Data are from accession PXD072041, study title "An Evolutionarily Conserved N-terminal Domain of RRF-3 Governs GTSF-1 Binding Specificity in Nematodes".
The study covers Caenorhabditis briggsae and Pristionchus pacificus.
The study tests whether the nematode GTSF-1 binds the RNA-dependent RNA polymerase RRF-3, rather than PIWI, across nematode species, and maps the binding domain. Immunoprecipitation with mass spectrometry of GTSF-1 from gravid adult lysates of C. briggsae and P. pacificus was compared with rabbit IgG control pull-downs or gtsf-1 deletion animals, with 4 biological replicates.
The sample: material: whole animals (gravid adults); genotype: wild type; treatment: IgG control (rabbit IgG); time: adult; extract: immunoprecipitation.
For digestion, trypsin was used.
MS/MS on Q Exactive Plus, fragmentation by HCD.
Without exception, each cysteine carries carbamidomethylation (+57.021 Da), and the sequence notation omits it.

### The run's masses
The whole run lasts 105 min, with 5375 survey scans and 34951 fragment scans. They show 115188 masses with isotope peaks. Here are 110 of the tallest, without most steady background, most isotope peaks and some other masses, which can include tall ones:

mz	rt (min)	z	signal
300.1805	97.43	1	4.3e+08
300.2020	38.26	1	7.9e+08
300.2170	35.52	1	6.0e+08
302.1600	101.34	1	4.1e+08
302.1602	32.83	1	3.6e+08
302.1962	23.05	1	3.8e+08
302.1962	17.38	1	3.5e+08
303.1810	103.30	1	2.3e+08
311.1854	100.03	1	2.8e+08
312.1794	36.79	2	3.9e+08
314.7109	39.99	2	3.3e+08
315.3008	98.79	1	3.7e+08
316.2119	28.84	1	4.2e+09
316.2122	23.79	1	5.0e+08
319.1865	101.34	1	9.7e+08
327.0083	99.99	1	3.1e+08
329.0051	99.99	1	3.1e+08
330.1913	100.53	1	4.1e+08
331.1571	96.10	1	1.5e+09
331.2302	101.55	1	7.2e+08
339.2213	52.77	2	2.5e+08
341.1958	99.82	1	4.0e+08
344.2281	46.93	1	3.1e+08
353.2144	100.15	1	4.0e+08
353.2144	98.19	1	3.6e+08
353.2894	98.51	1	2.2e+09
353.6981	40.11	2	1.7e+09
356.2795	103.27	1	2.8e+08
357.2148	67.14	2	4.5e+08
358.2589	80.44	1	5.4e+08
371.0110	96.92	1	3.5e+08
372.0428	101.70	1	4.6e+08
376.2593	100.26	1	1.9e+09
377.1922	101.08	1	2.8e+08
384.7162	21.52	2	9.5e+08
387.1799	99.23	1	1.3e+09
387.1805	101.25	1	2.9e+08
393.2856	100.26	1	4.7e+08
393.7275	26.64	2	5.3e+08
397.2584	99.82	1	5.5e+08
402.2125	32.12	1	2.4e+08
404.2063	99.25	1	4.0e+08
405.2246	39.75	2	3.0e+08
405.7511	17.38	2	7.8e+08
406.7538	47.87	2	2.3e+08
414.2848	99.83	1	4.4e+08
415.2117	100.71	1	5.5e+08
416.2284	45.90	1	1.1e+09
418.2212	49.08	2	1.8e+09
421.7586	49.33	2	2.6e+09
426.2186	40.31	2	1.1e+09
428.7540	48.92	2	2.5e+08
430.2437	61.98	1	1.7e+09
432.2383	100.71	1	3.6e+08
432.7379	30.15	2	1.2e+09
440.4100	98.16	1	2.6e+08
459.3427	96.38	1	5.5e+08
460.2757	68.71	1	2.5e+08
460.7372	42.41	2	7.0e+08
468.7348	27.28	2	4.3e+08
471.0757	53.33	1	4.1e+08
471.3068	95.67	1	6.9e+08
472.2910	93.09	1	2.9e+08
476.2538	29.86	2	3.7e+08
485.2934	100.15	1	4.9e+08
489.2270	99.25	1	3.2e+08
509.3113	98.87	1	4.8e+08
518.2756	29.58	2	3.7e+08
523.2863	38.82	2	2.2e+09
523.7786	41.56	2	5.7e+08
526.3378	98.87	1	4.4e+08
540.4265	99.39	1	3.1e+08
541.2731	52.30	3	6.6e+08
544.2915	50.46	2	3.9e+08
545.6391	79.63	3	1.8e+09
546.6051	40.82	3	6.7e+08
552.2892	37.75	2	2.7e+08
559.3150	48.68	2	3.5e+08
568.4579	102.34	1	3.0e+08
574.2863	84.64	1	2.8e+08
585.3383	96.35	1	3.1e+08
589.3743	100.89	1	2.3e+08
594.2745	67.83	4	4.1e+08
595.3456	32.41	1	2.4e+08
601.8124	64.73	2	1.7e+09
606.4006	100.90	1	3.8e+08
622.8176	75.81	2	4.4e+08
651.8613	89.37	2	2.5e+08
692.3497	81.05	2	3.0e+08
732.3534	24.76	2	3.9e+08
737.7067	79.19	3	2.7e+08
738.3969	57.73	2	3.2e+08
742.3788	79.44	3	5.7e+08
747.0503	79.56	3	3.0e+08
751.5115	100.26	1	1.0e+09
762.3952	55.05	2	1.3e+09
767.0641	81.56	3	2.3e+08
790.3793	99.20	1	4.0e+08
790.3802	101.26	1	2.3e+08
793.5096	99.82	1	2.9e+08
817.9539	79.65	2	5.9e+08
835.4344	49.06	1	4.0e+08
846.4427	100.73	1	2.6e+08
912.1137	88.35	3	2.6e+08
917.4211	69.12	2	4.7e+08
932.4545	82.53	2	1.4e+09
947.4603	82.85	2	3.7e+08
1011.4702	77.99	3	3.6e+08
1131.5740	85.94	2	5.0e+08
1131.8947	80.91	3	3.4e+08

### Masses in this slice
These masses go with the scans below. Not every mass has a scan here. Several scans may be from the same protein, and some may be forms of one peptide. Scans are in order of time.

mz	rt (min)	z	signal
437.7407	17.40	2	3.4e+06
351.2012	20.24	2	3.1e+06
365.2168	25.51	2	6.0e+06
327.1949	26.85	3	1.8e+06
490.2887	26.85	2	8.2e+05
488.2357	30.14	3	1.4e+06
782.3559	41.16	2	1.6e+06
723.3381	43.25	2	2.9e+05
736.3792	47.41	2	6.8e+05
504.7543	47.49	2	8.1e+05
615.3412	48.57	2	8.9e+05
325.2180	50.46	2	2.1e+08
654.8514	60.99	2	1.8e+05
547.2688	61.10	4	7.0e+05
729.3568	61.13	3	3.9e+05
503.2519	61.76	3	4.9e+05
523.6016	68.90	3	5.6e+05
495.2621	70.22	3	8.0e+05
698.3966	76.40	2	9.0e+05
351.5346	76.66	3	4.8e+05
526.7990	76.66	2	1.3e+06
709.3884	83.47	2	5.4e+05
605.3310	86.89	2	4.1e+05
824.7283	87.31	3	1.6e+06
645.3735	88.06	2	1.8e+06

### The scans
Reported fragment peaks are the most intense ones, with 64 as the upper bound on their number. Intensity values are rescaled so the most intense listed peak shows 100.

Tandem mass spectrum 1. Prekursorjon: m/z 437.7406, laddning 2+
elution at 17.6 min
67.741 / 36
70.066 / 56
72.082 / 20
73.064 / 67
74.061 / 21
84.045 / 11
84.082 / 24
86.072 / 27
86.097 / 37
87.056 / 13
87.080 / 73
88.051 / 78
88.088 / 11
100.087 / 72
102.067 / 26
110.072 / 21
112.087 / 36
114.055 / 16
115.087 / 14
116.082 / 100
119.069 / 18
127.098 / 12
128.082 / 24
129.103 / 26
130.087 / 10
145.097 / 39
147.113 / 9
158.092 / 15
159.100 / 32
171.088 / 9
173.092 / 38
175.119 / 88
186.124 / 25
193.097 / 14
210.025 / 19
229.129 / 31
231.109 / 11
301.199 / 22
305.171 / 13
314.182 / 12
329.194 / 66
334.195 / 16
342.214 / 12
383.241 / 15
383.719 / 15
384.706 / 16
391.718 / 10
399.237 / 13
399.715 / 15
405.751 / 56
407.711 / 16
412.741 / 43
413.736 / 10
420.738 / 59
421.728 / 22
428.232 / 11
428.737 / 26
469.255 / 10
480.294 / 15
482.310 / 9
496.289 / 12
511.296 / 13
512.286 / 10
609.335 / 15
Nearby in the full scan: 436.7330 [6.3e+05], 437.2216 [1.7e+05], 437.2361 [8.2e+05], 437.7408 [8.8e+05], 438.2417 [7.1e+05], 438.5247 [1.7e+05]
Fragment matches: no ion series assigned
Call: no peptide assigned

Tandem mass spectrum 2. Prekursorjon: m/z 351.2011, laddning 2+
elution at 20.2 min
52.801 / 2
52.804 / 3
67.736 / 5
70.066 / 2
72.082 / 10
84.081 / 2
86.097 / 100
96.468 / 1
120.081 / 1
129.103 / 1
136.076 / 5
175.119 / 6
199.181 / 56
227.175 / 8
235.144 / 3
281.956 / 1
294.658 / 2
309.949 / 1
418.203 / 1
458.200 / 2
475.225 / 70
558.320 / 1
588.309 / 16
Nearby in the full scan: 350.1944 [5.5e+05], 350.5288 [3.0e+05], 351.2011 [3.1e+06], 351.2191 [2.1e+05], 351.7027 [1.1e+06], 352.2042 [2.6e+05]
Fragment matches:
y1	175.119
y4	418.203
y5	475.225
y6	588.309
y6++	294.658
b2	227.175
y5-NH3	458.200
a2	199.181
L/I immonium	86.097
Call: ILGGGER
Certainty: 0.50
Alternative assignments: LLGGGER (0.50)
The I/L forms fit the peaks equally well.
From: Uncharacterized protein (WBGene00115295, A0A2A6BJ34, Pristionchus pacificus)

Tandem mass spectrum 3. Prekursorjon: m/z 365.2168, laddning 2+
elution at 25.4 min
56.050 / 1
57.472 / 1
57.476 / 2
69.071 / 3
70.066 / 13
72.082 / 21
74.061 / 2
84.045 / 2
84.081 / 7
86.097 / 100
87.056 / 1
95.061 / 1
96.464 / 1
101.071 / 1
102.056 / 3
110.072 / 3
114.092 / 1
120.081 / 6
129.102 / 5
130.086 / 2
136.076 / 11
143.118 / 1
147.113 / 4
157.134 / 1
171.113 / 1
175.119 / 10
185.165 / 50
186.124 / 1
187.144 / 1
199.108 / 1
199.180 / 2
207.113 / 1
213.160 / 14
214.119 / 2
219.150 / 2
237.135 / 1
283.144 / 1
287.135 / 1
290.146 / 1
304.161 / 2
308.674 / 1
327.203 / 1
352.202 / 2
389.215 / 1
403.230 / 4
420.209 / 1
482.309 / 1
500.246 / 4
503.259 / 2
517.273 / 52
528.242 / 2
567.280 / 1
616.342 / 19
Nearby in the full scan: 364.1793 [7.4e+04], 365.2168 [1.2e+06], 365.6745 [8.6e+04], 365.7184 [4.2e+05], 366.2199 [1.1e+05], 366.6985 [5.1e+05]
Fragment matches:
y1	147.113
y4	403.230
y5	517.273
y6	616.342
y6++	308.674
b2	213.160
b3	327.203
y1-H2O	129.102
y1-NH3	130.086
y5-NH3	500.246
a2	185.165
int(VN-CO)	186.124
int(VN)	214.119
V immonium	72.082
K-NH3 immonium	84.081
L/I immonium	86.097
N immonium	87.056
Call: IVNANAK
Certainty: 0.40
From: Protein kinase domain-containing protein (WBGene00110714, A0A2A6CVU9, Pristionchus pacificus), if the peptide is right

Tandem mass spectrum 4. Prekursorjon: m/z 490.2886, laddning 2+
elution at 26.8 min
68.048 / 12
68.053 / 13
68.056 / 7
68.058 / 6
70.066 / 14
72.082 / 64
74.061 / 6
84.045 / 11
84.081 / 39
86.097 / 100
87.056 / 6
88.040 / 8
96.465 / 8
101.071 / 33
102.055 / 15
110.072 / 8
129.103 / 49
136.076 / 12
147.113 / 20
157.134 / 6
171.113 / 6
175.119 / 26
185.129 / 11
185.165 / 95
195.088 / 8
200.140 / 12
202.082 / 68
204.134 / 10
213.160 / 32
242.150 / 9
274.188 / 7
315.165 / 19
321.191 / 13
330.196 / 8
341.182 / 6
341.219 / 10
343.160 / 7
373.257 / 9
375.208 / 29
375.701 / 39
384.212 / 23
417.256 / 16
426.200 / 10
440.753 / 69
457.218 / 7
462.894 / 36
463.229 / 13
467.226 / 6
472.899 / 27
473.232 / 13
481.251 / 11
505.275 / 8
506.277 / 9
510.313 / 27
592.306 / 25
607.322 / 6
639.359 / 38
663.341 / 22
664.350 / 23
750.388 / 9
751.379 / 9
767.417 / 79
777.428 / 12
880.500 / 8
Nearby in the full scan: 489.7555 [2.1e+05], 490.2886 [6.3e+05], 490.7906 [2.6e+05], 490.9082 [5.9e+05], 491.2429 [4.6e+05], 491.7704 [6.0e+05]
Fragment matches:
y1	175.119
y2	274.188
y3	373.257
y4	510.313
y5	639.359
y6	767.417
y6++	384.212
y7	880.500
y7++	440.753
b2	213.160
b3	341.219
b5	607.322
y6-NH3	750.388
y6-H2O++	375.208
y6-NH3++	375.701
a2	185.165
int(LQ)	242.150
V immonium	72.082
E-H2O immonium	84.045
L/I immonium	86.097
Q immonium	101.071
E immonium	102.055
H immonium	110.072
Call: VLQEHVVR
Certainty: 0.99
From: Cytochrome P450 (WBGene00096193, A0A2A6CME8, Pristionchus pacificus)

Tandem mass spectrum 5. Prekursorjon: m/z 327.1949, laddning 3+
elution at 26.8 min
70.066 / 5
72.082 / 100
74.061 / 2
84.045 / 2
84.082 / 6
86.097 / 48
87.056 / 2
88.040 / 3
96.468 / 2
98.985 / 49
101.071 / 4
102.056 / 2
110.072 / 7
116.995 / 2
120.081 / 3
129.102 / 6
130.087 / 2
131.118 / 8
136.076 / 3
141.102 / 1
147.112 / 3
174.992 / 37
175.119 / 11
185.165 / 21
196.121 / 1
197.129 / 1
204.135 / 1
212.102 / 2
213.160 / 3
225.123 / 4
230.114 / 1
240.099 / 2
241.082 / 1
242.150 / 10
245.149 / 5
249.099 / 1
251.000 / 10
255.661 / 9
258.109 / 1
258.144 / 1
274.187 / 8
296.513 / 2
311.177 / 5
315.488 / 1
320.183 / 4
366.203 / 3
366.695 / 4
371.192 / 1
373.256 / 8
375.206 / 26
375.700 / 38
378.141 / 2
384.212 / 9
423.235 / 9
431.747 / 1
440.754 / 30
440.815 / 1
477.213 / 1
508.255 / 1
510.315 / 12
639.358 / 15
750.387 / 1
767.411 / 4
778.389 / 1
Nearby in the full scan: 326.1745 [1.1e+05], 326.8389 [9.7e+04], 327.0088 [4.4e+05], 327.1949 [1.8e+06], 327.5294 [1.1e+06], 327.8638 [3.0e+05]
Same neutral mass as scan 4, in a different charge state and at about the same time. Shared peaks include scan 4's y1, y2, y3, y4, y5, y6, y6++ and y7++.
Fragment matches:
y1	175.119
y2	274.187
y3	373.256
y4	510.315
y4++	255.661
y5	639.358
y5++	320.183
y6	767.411
y6++	384.212
y7++	440.754
b2	213.160
y5-H2O++	311.177
y6-NH3	750.387
y6-H2O++	375.206
y6-NH3++	375.700
y7-H2O++	431.747
a2	185.165
int(QE-CO)	230.114
int(QE-H2O)	240.099
int(LQ)	242.150
int(QE)	258.109
int(LQE)	371.192
int(LQEH)	508.255
V immonium	72.082
E-H2O immonium	84.045
L/I immonium	86.097
Q immonium	101.071
E immonium	102.056
H immonium	110.072
Call: VLQEHVVR
Certainty: 0.99
From: Cytochrome P450 (WBGene00096193, A0A2A6CME8, Pristionchus pacificus)

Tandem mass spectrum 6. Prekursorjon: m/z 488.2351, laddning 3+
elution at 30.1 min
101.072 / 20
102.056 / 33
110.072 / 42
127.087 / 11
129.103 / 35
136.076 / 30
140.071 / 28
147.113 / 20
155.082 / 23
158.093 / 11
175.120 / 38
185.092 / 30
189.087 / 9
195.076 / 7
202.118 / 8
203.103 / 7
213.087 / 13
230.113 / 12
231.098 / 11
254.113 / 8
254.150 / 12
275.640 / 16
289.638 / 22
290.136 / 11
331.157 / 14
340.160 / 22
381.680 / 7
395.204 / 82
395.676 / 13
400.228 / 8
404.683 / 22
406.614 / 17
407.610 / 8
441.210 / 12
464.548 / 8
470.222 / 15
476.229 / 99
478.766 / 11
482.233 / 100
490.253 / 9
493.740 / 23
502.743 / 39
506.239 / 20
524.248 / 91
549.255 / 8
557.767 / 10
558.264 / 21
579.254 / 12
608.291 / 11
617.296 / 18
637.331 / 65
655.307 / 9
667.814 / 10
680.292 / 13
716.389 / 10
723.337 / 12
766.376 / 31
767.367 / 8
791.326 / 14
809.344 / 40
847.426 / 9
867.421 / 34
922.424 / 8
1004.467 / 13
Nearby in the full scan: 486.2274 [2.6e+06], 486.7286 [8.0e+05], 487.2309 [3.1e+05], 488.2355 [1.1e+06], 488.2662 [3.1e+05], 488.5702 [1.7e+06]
Fragment matches:
y1	175.120
y3	395.204
y4	524.248
y5	637.331
y6	766.376
y7	867.421
y8	1004.467
y8++	502.743
y10++	617.296
y11++	667.814
b2	230.113
b3	331.157
b8++	470.222
y1-NH3	158.093
y4-H2O	506.239
y4-NH3++	254.113
y8-H2O++	493.740
y9-H2O++	557.767
y9-NH3++	558.264
y10-H2O++	608.291
b2-NH3	213.087
b4-H2O	441.210
b5-NH3	579.254
b5-H2O++	289.638
b6-NH3	680.292
b6-H2O++	340.160
b7-NH3	809.344
b7-H2O++	404.683
b8-NH3	922.424
a1	101.072
a2	202.118
p-H2O+++	482.233
int(TT-H2O)	185.092
int(TT)	203.103
int(TE)	231.098
E immonium	102.056
H immonium	110.072
Y immonium	136.076
Call: QTTQHTEIEGYR
Certainty: 0.99
From: Cytochrome P450 (WBGene00096193, A0A2A6CME8, Pristionchus pacificus)

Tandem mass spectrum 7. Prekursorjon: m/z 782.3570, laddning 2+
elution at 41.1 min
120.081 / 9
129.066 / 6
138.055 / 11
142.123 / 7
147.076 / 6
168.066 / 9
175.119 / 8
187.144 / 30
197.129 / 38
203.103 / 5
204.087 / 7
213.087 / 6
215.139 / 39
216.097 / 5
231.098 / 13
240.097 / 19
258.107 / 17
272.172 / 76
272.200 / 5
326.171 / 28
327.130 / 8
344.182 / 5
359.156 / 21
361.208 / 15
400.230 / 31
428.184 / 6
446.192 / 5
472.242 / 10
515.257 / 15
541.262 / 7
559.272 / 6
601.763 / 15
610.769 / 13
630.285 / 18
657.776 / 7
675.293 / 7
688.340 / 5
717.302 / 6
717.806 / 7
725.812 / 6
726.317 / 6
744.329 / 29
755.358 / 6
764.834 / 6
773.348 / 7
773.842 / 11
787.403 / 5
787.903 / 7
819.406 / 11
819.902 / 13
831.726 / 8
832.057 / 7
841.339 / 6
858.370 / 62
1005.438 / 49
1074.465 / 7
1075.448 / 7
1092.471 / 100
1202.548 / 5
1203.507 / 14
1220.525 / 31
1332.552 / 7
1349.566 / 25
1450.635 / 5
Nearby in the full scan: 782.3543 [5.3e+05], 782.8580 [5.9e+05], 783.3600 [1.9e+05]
Fragment matches:
y1	175.119
y2	272.172
y3	400.230
y4	515.257
y5	630.285
y6	744.329
y7	858.370
y8	1005.438
y9	1092.471
y10	1220.525
y10++	610.769
y11	1349.566
y11++	675.293
y12++	725.812
b2	215.139
b3	344.182
b4	472.242
b5	559.272
y6-H2O	726.317
y7-NH3	841.339
y9-H2O	1074.465
y9-NH3	1075.448
y10-NH3	1203.507
y10-H2O++	601.763
y11-NH3	1332.552
y12-NH3++	717.302
b2-H2O	197.129
b3-H2O	326.171
b5-H2O	541.262
a2	187.144
p-H2O++	773.348
p-NH3++	773.842
int(TE-CO)	203.103
int(TE-H2O)	213.087
int(QS)	216.097
int(TE)	231.098
int(EQ-H2O)	240.097
int(EQ)	258.107
int(TEQ)	359.156
F immonium	120.081
y12-NH3++ 13C	717.806
Call: ITEQSFNNDDQPR
Certainty: 0.99
From: Cytochrome P450 (WBGene00096193, A0A2A6CME8, Pristionchus pacificus)

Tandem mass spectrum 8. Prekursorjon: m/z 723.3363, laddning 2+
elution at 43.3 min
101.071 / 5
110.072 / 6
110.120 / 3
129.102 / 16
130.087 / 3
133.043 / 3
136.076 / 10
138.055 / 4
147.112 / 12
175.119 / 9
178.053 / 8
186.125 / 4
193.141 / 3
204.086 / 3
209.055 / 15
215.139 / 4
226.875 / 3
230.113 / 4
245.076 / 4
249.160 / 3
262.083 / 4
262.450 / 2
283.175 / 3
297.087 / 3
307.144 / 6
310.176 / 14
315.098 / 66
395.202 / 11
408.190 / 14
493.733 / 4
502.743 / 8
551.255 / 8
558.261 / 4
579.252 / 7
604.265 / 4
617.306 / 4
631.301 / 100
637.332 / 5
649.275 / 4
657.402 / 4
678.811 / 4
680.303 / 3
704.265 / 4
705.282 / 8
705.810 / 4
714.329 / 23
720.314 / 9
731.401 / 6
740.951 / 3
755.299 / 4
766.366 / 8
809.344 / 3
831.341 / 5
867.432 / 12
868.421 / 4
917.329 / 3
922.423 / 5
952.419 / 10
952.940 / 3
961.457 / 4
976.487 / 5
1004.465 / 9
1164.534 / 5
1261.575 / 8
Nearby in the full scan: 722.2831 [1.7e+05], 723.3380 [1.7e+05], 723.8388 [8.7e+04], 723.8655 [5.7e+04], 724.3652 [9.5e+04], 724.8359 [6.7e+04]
Against scan 6, this peptide measures about 17.03 Da lighter. Recurring here: scan 6's y1, y3, y5, y6, y7, y8, y8++ and y10++.
Fragment matches:
y1	175.119
y3	395.202
y5	637.332
y6	766.366
y7	867.432
y8	1004.465
y8++	502.743
y10++	617.306
b5	579.252
b6	680.303
b7	809.344
b8	922.423
y8-H2O++	493.733
y9-NH3++	558.261
a5	551.255
p-H2O++	714.329
Q immonium	101.071
H immonium	110.072
Y immonium	136.076
Call: (-17.03)-QTTQHTEIEGYR
Certainty: 0.99
From: Cytochrome P450 (WBGene00096193, A0A2A6CME8, Pristionchus pacificus)

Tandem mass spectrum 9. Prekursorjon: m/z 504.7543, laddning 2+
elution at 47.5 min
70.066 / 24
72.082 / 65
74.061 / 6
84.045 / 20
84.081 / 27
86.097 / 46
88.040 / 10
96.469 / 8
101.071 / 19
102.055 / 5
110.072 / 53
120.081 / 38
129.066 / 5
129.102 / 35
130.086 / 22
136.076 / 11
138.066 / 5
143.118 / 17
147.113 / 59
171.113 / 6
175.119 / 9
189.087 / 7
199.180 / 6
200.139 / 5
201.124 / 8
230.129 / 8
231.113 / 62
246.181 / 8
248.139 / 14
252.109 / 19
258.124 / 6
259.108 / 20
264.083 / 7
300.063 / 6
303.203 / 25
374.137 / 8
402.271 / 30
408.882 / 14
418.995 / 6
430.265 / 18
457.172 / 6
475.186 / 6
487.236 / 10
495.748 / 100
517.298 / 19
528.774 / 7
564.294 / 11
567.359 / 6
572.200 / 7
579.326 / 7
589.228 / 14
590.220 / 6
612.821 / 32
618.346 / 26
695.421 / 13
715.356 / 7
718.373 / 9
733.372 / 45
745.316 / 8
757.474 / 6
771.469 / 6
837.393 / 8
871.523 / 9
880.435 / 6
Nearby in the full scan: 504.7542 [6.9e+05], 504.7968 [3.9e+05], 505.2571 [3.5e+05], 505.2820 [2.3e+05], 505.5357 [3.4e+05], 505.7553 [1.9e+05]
Fragment matches:
y1	147.113
y2	246.181
y3	303.203
y4	402.271
y5	517.298
y6	618.346
y7	733.372
y8	880.435
y1-H2O	129.102
y1-NH3	130.086
y7-H2O	715.356
b2-H2O	258.124
b2-NH3	259.108
b3-NH3	374.137
b4-NH3	475.186
b5-H2O	589.228
b7-H2O	745.316
a1	101.071
a2	248.139
p-H2O++	495.748
V immonium	72.082
T immonium	74.061
Q-NH3 immonium	84.045
K-NH3 immonium	84.081
D immonium	88.040
F immonium	120.081
Call: QFDTDVGVK
Certainty: 0.99
From: Amino acid permease (WBGene00305229, A0A8R1Z3R2, Pristionchus pacificus)

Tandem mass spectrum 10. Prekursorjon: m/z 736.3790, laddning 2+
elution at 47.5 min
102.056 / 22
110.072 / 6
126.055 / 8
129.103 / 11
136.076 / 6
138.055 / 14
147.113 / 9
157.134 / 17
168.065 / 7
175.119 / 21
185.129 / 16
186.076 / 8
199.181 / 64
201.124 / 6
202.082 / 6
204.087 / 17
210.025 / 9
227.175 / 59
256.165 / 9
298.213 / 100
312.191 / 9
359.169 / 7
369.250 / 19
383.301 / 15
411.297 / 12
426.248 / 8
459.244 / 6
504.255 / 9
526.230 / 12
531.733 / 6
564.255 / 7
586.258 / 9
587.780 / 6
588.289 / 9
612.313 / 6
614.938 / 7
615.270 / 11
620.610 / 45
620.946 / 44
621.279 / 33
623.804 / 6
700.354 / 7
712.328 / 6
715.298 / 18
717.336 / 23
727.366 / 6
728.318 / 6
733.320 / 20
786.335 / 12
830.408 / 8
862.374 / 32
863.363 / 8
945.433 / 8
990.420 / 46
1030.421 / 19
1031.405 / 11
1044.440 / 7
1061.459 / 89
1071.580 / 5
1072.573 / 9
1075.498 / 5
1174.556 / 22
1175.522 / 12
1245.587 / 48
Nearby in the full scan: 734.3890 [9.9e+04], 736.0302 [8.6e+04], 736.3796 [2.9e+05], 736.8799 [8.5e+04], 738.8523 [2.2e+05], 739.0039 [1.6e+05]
Fragment matches:
y1	175.119
y4	504.255
y6	733.320
y7	862.374
y8	990.420
y9	1061.459
y10	1174.556
y10++	587.780
y11	1245.587
b2	227.175
b3	298.213
b4	411.297
y9-NH3	1044.440
a2	199.181
a4	383.301
p-H2O++	727.366
int(IA-CO)	157.134
int(IA)	185.129
int(AIA)	256.165
int(IAIA)	369.250
E immonium	102.056
Call: IIAIAQENDNNTR
Certainty: 0.99
From: Amino acid permease (WBGene00305229, A0A8R1Z3R2, Pristionchus pacificus)

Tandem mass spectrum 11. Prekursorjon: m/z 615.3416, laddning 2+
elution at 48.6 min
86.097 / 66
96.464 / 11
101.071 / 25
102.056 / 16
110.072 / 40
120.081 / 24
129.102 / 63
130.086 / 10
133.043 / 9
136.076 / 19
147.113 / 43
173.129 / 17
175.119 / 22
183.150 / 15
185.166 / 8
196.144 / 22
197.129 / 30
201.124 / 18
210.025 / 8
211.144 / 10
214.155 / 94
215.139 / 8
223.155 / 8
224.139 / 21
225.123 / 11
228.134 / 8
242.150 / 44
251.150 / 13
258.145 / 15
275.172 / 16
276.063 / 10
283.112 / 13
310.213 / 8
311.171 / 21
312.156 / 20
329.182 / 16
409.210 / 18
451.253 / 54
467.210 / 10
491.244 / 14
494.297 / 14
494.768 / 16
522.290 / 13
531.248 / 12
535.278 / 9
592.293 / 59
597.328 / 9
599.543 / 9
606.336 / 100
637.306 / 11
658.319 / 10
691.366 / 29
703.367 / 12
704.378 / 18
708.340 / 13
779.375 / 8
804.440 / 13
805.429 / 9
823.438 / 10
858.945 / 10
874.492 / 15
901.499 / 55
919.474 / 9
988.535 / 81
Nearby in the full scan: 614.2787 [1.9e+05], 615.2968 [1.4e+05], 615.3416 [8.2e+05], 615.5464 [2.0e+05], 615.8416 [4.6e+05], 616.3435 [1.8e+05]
Fragment matches:
y1	147.113
y2	275.172
y4	491.244
y5	592.293
y6	691.366
y7	804.440
y8	901.499
y8++	451.253
y9	988.535
y9++	494.768
b2	242.150
b3	329.182
y1-H2O	129.102
y1-NH3	130.086
y2-NH3	258.145
b2-H2O	224.139
b2-NH3	225.123
b3-H2O	311.171
b3-NH3	312.156
b4-NH3	409.210
b5-NH3	522.290
a1	101.071
a2	214.155
p-H2O++	606.336
int(IS-CO)	173.129
int(PL-CO)	183.150
int(IS)	201.124
int(PL)	211.144
int(PLV)	310.213
L/I immonium	86.097
E immonium	102.056
Call: QISPLVTSEQK
Certainty: 0.99
From: Amino acid permease (WBGene00305229, A0A8R1Z3R2, Pristionchus pacificus)

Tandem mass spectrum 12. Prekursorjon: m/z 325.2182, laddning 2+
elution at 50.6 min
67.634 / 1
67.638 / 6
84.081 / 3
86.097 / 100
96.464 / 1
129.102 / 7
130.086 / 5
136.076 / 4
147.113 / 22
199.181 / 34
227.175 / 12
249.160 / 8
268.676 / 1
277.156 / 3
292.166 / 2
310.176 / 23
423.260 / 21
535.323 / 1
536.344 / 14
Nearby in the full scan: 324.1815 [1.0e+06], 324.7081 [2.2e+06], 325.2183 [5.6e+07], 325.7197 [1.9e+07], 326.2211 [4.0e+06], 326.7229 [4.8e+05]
Fragment matches: no ion series assigned
Call: unknown

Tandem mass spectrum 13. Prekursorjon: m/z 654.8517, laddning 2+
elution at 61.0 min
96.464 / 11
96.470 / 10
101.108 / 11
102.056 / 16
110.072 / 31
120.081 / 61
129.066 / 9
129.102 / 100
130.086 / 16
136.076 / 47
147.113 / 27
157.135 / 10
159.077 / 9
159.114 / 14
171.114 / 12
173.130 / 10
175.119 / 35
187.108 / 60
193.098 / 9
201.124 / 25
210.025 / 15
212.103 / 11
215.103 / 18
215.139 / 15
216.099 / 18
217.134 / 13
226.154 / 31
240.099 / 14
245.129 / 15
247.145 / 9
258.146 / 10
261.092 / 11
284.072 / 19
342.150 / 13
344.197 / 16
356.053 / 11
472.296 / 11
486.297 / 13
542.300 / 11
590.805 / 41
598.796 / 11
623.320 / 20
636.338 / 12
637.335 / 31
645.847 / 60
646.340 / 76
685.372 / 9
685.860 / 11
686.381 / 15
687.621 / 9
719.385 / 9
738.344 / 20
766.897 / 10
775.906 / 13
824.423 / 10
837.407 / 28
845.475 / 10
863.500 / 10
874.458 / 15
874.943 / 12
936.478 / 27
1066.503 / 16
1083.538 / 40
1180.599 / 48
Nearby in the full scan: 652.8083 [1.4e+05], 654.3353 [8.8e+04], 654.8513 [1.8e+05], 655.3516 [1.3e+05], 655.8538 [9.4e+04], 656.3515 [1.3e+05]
Fragment matches:
y1	175.119
y5	623.320
y6	738.344
y7	837.407
y8	936.478
y9	1083.538
y10	1180.599
y10++	590.805
b2	226.154
b4	472.296
b6	686.381
y9-NH3	1066.503
a1	101.108
p-H2O++	645.847
p-NH3++	646.340
int(VD-CO)	187.108
int(VD)	215.103
int(PF-CO)	217.134
int(PF)	245.129
int(FV)	247.145
int(PFV)	344.197
E immonium	102.056
F immonium	120.081
Y immonium	136.076
Call: KPFVVDVGYER
Certainty: 0.99
From: Actin-related protein 3 (WBGene00099259, A0A8R1U7W0, Pristionchus pacificus)

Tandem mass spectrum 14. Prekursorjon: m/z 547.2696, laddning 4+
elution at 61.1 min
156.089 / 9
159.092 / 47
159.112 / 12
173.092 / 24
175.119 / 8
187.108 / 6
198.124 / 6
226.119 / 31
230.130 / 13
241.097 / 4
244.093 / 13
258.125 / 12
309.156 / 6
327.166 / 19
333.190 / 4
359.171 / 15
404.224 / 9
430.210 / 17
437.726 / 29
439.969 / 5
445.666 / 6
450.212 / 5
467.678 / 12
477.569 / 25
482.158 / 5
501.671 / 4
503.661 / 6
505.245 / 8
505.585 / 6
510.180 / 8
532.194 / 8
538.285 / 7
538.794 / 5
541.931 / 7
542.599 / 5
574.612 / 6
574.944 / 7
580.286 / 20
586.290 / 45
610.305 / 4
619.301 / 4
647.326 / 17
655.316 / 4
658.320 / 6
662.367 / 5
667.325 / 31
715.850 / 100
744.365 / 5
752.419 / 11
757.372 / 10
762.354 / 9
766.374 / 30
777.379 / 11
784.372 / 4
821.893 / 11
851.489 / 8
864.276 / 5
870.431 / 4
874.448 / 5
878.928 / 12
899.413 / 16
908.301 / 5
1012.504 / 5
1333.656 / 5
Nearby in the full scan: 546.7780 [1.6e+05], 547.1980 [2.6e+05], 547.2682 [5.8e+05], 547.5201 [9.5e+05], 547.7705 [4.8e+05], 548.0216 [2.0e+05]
Fragment matches:
y1	175.119
y3	333.190
y4	404.224
y6	647.326
y7	762.354
y8	899.413
y8++	450.212
y9	1012.504
y12++	667.325
y13++	715.850
y13+++	477.569
y14++	766.374
y16++	878.928
y16+++	586.290
b2	173.092
b3	359.171
b4	430.210
b6	655.316
y12-H2O++	658.320
y14-H2O++	757.372
y15-NH3++	821.893
int(PQ-CO)	198.124
int(PQ)	226.119
int(AW-CO)	230.130
int(AW)	258.125
int(PQT-H2O)	309.156
int(PQT)	327.166
W immonium	159.092
Call: TAWAPQTPPSHIHDGWASAR
Certainty: 0.99
From: Cytochrome c oxidase polypeptide VIIc (WBGene00278566, A0A2A6B493, Pristionchus pacificus)

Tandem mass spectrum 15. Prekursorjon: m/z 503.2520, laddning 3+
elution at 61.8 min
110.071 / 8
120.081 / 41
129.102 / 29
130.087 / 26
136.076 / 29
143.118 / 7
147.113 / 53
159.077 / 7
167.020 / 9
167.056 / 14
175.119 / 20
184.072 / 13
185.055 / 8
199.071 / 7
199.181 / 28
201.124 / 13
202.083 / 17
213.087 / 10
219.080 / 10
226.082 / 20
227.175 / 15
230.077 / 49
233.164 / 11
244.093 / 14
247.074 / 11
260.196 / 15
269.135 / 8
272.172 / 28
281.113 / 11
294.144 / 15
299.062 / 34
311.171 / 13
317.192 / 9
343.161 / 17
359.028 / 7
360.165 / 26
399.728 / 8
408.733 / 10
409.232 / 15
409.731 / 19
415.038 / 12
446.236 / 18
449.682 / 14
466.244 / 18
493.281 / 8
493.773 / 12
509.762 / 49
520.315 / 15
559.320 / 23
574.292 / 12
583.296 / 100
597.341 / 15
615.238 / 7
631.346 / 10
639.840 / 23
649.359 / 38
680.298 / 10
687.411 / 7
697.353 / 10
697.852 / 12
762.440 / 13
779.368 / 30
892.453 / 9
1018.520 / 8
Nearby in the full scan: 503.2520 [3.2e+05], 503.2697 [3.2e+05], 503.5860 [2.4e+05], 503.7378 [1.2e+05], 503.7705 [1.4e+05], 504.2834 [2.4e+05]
Fragment matches:
y1	175.119
y3	317.192
y4	446.236
y5	559.320
y6	687.411
y7++	408.733
y8++	466.244
y9	1018.520
y9++	509.762
y10++	583.296
y11++	639.840
y12++	697.353
b2	230.077
b3	343.161
y7-H2O++	399.728
y10-H2O++	574.292
a2	202.083
F immonium	120.081
y12++ 13C	697.852
Call: NDIFSDEKLEAAR
Certainty: 0.99
From: Fatty acyl-CoA reductase (WBGene00090534, A0A2A6BUM0, Pristionchus pacificus)

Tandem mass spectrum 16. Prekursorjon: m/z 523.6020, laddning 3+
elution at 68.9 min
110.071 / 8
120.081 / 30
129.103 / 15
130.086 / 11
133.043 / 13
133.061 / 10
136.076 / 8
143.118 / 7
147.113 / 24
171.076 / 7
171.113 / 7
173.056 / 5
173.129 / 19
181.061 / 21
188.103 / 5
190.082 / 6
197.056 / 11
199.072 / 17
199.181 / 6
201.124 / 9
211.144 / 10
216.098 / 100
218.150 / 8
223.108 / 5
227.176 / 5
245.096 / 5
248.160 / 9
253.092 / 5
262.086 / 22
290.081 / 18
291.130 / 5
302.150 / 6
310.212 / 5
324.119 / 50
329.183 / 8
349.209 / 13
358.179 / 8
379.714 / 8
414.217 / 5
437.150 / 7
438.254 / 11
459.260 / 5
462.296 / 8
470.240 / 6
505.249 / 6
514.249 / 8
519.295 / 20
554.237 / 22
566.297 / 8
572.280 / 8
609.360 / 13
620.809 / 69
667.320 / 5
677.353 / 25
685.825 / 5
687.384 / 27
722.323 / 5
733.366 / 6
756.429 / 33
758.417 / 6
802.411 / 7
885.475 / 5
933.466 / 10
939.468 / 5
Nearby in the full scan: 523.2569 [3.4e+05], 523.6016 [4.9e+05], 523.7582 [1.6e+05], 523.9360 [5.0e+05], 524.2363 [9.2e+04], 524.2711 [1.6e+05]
Fragment matches:
y1	147.113
y2	218.150
y5	519.295
y7	687.384
y8	802.411
y9	939.468
y9++	470.240
y11++	572.280
y12++	620.809
y13++	677.353
b2	216.098
b3	329.183
y1-H2O	129.103
y1-NH3	130.086
y2-NH3	201.124
b2-NH3	199.072
b13-H2O++	667.320
a2	188.103
int(LP)	211.144
int(HD)	253.092
int(PGF)	302.150
int(PGFHD)	554.237
H immonium	110.071
F immonium	120.081
Call: SQLPGFHDPAPGFAK
Certainty: 0.99
From: Dnj-9 (WBGene00274627, A0A2A6CVE8, Pristionchus pacificus)

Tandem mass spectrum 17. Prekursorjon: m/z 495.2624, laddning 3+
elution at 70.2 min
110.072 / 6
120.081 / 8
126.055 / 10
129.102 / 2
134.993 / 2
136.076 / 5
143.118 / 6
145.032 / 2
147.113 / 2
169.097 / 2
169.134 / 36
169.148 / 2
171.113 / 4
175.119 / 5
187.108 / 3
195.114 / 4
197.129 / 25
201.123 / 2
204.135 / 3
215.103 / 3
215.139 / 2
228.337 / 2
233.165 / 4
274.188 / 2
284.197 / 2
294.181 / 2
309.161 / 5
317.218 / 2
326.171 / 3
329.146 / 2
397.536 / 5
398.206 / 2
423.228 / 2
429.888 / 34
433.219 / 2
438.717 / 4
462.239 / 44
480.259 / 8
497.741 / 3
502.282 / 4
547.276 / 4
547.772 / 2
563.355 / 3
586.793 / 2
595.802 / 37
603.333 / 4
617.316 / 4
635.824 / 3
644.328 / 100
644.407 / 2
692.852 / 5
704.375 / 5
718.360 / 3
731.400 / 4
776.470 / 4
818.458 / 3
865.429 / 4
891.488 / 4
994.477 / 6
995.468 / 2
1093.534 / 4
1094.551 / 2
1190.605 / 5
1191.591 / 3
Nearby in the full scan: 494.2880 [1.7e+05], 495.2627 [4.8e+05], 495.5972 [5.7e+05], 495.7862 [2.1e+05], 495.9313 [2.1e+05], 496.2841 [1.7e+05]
Fragment matches:
y1	175.119
y3	423.228
y4	480.259
y5	617.316
y5++	309.161
y6	718.360
y7	865.429
y7++	433.219
y8	994.477
y8++	497.741
y9	1093.534
y9++	547.276
y10	1190.605
y10++	595.802
y10+++	397.536
y11++	644.328
y11+++	429.888
y12++	692.852
b2	197.129
b3	294.181
y4-H2O	462.239
y10-H2O++	586.793
y11-NH3++	635.824
a2	169.134
int(PP)	195.114
int(PVE)	326.171
H immonium	110.072
F immonium	120.081
Call: VPPPVEFTHGFTR
Certainty: 0.99
From: Cytochrome P450 (WBGene00096193, A0A2A6CME8, Pristionchus pacificus)

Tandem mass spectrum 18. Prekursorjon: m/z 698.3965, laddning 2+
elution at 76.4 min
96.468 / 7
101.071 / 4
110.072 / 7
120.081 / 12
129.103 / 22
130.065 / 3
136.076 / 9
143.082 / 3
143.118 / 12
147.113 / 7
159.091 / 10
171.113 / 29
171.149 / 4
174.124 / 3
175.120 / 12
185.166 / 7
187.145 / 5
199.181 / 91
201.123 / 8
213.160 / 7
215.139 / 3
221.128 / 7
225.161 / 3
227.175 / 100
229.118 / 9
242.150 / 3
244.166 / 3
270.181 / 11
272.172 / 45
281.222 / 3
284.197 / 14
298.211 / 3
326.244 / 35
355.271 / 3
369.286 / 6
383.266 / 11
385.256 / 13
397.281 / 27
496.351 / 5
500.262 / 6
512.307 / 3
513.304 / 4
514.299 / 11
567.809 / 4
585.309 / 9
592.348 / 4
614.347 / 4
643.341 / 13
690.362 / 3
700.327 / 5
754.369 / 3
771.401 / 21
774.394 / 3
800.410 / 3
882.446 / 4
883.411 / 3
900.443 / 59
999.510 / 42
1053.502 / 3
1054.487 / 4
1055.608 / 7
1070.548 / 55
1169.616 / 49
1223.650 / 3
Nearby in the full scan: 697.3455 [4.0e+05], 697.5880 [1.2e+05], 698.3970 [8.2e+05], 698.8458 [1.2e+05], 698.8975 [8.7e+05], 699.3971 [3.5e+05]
Fragment matches:
y1	175.120
y2	272.172
y3	385.256
y4	514.299
y5	643.341
y6	771.401
y7	900.443
y8	999.510
y8++	500.262
y9	1070.548
y10	1169.616
y10++	585.309
b2	227.175
b3	326.244
b4	397.281
b5	496.351
y6-NH3	754.369
y7-NH3	883.411
a2	199.181
a4	369.286
int(VA-CO)	143.118
int(VA)	171.113
int(IV-CO)	185.166
int(VE-CO)	201.123
int(IV)	213.160
int(VE)	229.118
int(VAV)	270.181
int(IVA)	284.197
int(IVAV)	383.266
Q immonium	101.071
Call: LIVAVEQEELPR
Certainty: 0.99
From: L-2-hydroxyglutarate dehydrogenase, mitochondrial (WBGene00118584, A0A2A6CGH6, Pristionchus pacificus)

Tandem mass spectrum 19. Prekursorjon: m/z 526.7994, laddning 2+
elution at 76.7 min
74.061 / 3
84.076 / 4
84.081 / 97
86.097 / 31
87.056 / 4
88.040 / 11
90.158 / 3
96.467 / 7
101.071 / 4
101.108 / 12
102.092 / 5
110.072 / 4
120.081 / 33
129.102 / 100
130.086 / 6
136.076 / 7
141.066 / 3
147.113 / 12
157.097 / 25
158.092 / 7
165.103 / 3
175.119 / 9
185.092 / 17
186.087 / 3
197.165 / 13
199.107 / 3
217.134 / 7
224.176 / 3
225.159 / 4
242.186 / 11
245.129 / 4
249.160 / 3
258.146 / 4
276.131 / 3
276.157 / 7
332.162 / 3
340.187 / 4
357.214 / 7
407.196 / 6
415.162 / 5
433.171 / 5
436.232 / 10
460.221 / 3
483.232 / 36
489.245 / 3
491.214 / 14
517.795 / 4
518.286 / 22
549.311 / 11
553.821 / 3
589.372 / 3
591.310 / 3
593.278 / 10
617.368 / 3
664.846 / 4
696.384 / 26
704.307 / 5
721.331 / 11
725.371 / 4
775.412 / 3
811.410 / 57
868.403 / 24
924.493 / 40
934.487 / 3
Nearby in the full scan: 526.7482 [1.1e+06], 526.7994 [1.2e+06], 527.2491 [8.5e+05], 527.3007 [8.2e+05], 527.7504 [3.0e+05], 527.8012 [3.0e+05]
Fragment matches:
y1	175.119
y3	436.232
y4	549.311
y5	696.384
y6	811.410
y7	924.493
b2	242.186
b3	357.214
b5	617.368
y1-NH3	158.092
b2-H2O	224.176
b2-NH3	225.159
b3-NH3	340.187
a1	101.108
a5	589.372
p-H2O++	517.795
p-NH3++	518.286
K-NH3 immonium	84.081
L/I immonium	86.097
N immonium	87.056
D immonium	88.040
F immonium	120.081
Call: KLDFLFNR
Certainty: 0.99
From: Cytochrome P450 (WBGene00096193, A0A2A6CME8, Pristionchus pacificus)
Another precursor seems to contribute: SPFQWMEK [z=2] - y1 147.113, b2 185.092, y2 276.157, b3 332.162, y3 407.196, b4 460.221, y4 593.278, y5 721.331, y6 868.403

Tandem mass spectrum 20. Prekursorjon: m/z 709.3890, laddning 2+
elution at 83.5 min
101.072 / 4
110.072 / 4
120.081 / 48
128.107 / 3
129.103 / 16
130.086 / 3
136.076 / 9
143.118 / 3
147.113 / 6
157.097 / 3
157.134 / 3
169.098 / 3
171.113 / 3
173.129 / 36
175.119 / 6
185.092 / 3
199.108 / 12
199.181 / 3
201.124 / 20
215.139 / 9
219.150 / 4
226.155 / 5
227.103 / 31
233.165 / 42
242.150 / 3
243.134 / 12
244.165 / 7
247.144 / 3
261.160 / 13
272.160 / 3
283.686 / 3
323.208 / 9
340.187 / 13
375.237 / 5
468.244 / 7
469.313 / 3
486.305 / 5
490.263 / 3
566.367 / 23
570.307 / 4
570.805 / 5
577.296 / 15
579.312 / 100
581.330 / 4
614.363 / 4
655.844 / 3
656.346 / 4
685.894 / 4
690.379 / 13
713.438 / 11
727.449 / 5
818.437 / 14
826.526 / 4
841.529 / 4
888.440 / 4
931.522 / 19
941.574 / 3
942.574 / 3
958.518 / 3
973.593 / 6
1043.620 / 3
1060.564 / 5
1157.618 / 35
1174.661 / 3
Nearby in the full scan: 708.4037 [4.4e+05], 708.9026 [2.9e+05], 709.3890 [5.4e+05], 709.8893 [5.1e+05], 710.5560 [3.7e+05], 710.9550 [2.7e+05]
Fragment matches:
y1	175.119
y3	375.237
y4	490.263
y5	577.296
y6	690.379
y7	818.437
y8	931.522
y9	1060.564
y10	1157.618
y10++	579.312
b2	261.160
y10-H2O++	570.307
y10-NH3++	570.805
a2	233.165
int(LS-CO)	173.129
int(PE-CO)	199.108
int(LS)	201.124
int(EL-CO)	215.139
int(PE)	227.103
int(LQ)	242.150
int(EL)	243.134
int(IPE)	340.187
int(PELQ)	468.244
int(PELQL)	581.330
Q immonium	101.072
F immonium	120.081
Call: FIPELQLSDVTR
Certainty: 0.99
From: L-2-hydroxyglutarate dehydrogenase, mitochondrial (WBGene00118584, A0A2A6CGH6, Pristionchus pacificus)

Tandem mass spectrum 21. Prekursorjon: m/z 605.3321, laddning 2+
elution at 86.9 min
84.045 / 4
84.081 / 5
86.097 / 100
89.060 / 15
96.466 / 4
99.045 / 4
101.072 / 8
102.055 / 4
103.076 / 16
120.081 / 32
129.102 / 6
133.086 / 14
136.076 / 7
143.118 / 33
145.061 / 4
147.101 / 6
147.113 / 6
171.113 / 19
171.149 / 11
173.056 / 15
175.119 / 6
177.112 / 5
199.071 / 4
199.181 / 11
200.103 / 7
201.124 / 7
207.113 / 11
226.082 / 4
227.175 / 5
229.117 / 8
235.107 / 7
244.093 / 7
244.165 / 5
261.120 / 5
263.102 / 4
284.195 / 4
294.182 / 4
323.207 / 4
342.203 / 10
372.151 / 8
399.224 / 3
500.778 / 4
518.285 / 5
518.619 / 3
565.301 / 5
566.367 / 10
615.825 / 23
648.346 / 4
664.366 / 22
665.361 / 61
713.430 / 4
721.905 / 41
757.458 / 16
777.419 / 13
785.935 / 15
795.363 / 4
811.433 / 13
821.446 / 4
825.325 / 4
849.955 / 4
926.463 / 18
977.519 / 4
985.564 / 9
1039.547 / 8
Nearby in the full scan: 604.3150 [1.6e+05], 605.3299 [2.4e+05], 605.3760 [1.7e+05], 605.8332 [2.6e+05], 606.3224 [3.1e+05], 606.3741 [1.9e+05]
Fragment matches:
y1	147.113
y2	294.182
y6	664.366
y7	811.433
y8	926.463
y9	1039.547
b2	171.113
b3	284.195
b4	399.224
y1-H2O	129.102
a2	143.118
int(IID)	342.203
K-NH3 immonium	84.081
L/I immonium	86.097
F immonium	120.081
Call: GIIDFPSSVFK
Certainty: 0.85
From: Amino acid permease (WBGene00305229, A0A8R1Z3R2, Pristionchus pacificus)

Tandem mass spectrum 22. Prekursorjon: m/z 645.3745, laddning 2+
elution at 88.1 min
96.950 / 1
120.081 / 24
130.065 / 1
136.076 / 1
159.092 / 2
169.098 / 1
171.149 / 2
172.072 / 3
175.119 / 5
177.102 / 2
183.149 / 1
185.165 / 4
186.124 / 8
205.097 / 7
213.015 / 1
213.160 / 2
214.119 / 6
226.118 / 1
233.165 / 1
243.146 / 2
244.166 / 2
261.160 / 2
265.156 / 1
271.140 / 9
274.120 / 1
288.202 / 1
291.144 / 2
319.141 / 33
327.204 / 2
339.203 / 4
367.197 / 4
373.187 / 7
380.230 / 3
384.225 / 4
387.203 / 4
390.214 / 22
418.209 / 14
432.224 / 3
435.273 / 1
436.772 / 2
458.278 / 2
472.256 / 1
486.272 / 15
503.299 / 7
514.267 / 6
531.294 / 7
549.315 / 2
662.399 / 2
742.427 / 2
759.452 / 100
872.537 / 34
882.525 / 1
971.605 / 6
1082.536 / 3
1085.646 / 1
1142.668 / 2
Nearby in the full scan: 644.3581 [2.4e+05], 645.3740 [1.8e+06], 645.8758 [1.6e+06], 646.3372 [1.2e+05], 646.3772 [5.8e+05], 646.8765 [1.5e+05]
Fragment matches:
y1	175.119
y2	288.202
y3	435.273
y4	549.315
y5	662.399
y6	759.452
y6++	380.230
y7	872.537
y7++	436.772
y8	971.605
y9	1085.646
y10	1142.668
b2	205.097
b3	319.141
b4	418.209
b5	531.294
y6-NH3	742.427
b5-NH3	514.267
a2	177.102
a3	291.144
a4	390.214
a5	503.299
int(GN)	172.072
int(VL-CO)	185.165
int(NV-CO)	186.124
int(VL)	213.160
int(NV)	214.119
int(FI-CO)	233.165
int(FI)	261.160
int(GNV)	271.140
int(NVL)	327.204
int(GNVL)	384.225
int(PINF)	472.256
F immonium	120.081
Call: FGNVLPINFIR
Certainty: 0.99
From: Cytochrome P450 (WBGene00096193, A0A2A6CME8, Pristionchus pacificus)

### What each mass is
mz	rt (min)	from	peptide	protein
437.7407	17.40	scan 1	no label	-
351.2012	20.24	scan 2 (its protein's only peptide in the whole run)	ILGGGER (I or L uncertain)	Uncharacterized protein (A0A2A6BJ34) (rests on one peptide)
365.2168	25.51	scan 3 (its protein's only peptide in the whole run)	IVNANAK (only a guess)	Protein kinase domain-containing protein (A0A2A6CVU9), if the peptide is right (rests on one peptide)
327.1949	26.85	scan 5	VLQEHVVR	Cytochrome P450 (A0A2A6CME8)
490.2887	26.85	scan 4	VLQEHVVR	Cytochrome P450 (A0A2A6CME8)
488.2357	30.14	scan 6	QTTQHTEIEGYR	Cytochrome P450 (A0A2A6CME8)
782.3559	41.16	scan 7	ITEQSFNNDDQPR	Cytochrome P450 (A0A2A6CME8)
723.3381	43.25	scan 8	(-17.03)-QTTQHTEIEGYR	Cytochrome P450 (A0A2A6CME8)
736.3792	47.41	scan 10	IIAIAQENDNNTR	Amino acid permease (A0A8R1Z3R2)
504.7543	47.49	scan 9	QFDTDVGVK	Amino acid permease (A0A8R1Z3R2)
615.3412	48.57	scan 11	QISPLVTSEQK	Amino acid permease (A0A8R1Z3R2)
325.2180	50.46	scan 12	no label	-
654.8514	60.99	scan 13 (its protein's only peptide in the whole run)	KPFVVDVGYER	Actin-related protein 3 (A0A8R1U7W0) (rests on one peptide)
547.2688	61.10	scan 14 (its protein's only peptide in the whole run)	TAWAPQTPPSHIHDGWASAR	Cytochrome c oxidase polypeptide VIIc (A0A2A6B493) (rests on one peptide)
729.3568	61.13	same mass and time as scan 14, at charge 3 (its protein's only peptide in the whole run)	TAWAPQTPPSHIHDGWASAR	Cytochrome c oxidase polypeptide VIIc (A0A2A6B493) (rests on one peptide)
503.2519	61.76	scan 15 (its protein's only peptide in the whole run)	NDIFSDEKLEAAR	Fatty acyl-CoA reductase (A0A2A6BUM0) (rests on one peptide)
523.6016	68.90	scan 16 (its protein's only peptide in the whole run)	SQLPGFHDPAPGFAK	Dnj-9 (A0A2A6CVE8) (rests on one peptide)
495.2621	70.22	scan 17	VPPPVEFTHGFTR	Cytochrome P450 (A0A2A6CME8)
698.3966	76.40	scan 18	LIVAVEQEELPR	L-2-hydroxyglutarate dehydrogenase, mitochondrial (A0A2A6CGH6)
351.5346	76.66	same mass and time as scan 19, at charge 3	KLDFLFNR	Cytochrome P450 (A0A2A6CME8)
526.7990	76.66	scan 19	KLDFLFNR	Cytochrome P450 (A0A2A6CME8)
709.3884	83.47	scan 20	FIPELQLSDVTR	L-2-hydroxyglutarate dehydrogenase, mitochondrial (A0A2A6CGH6)
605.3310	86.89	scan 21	GIIDFPSSVFK	Amino acid permease (A0A8R1Z3R2)
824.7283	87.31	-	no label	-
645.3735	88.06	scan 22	FGNVLPINFIR	Cytochrome P450 (A0A2A6CME8)

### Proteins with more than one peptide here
- Scans 4, 5, 6, 7, 8, 17, 19 and 22: 6 peptides of Cytochrome P450 (WBGene00096193, A0A2A6CME8, Pristionchus pacificus). These scans cover residues 83-90, 227-234, 256-268, 366-388 and 472-484 of its 527 residues.
- Scans 9, 10, 11 and 21: 4 peptides of Amino acid permease (WBGene00305229, A0A8R1Z3R2, Pristionchus pacificus). These scans cover residues 458-466, 897-907, 944-956 and 1017-1027 of its 1134 residues.
- Scans 18 and 20: 2 peptides of L-2-hydroxyglutarate dehydrogenase, mitochondrial (WBGene00118584, A0A2A6CGH6, Pristionchus pacificus). These scans cover residues 410-421 and 655-666 of its 730 residues.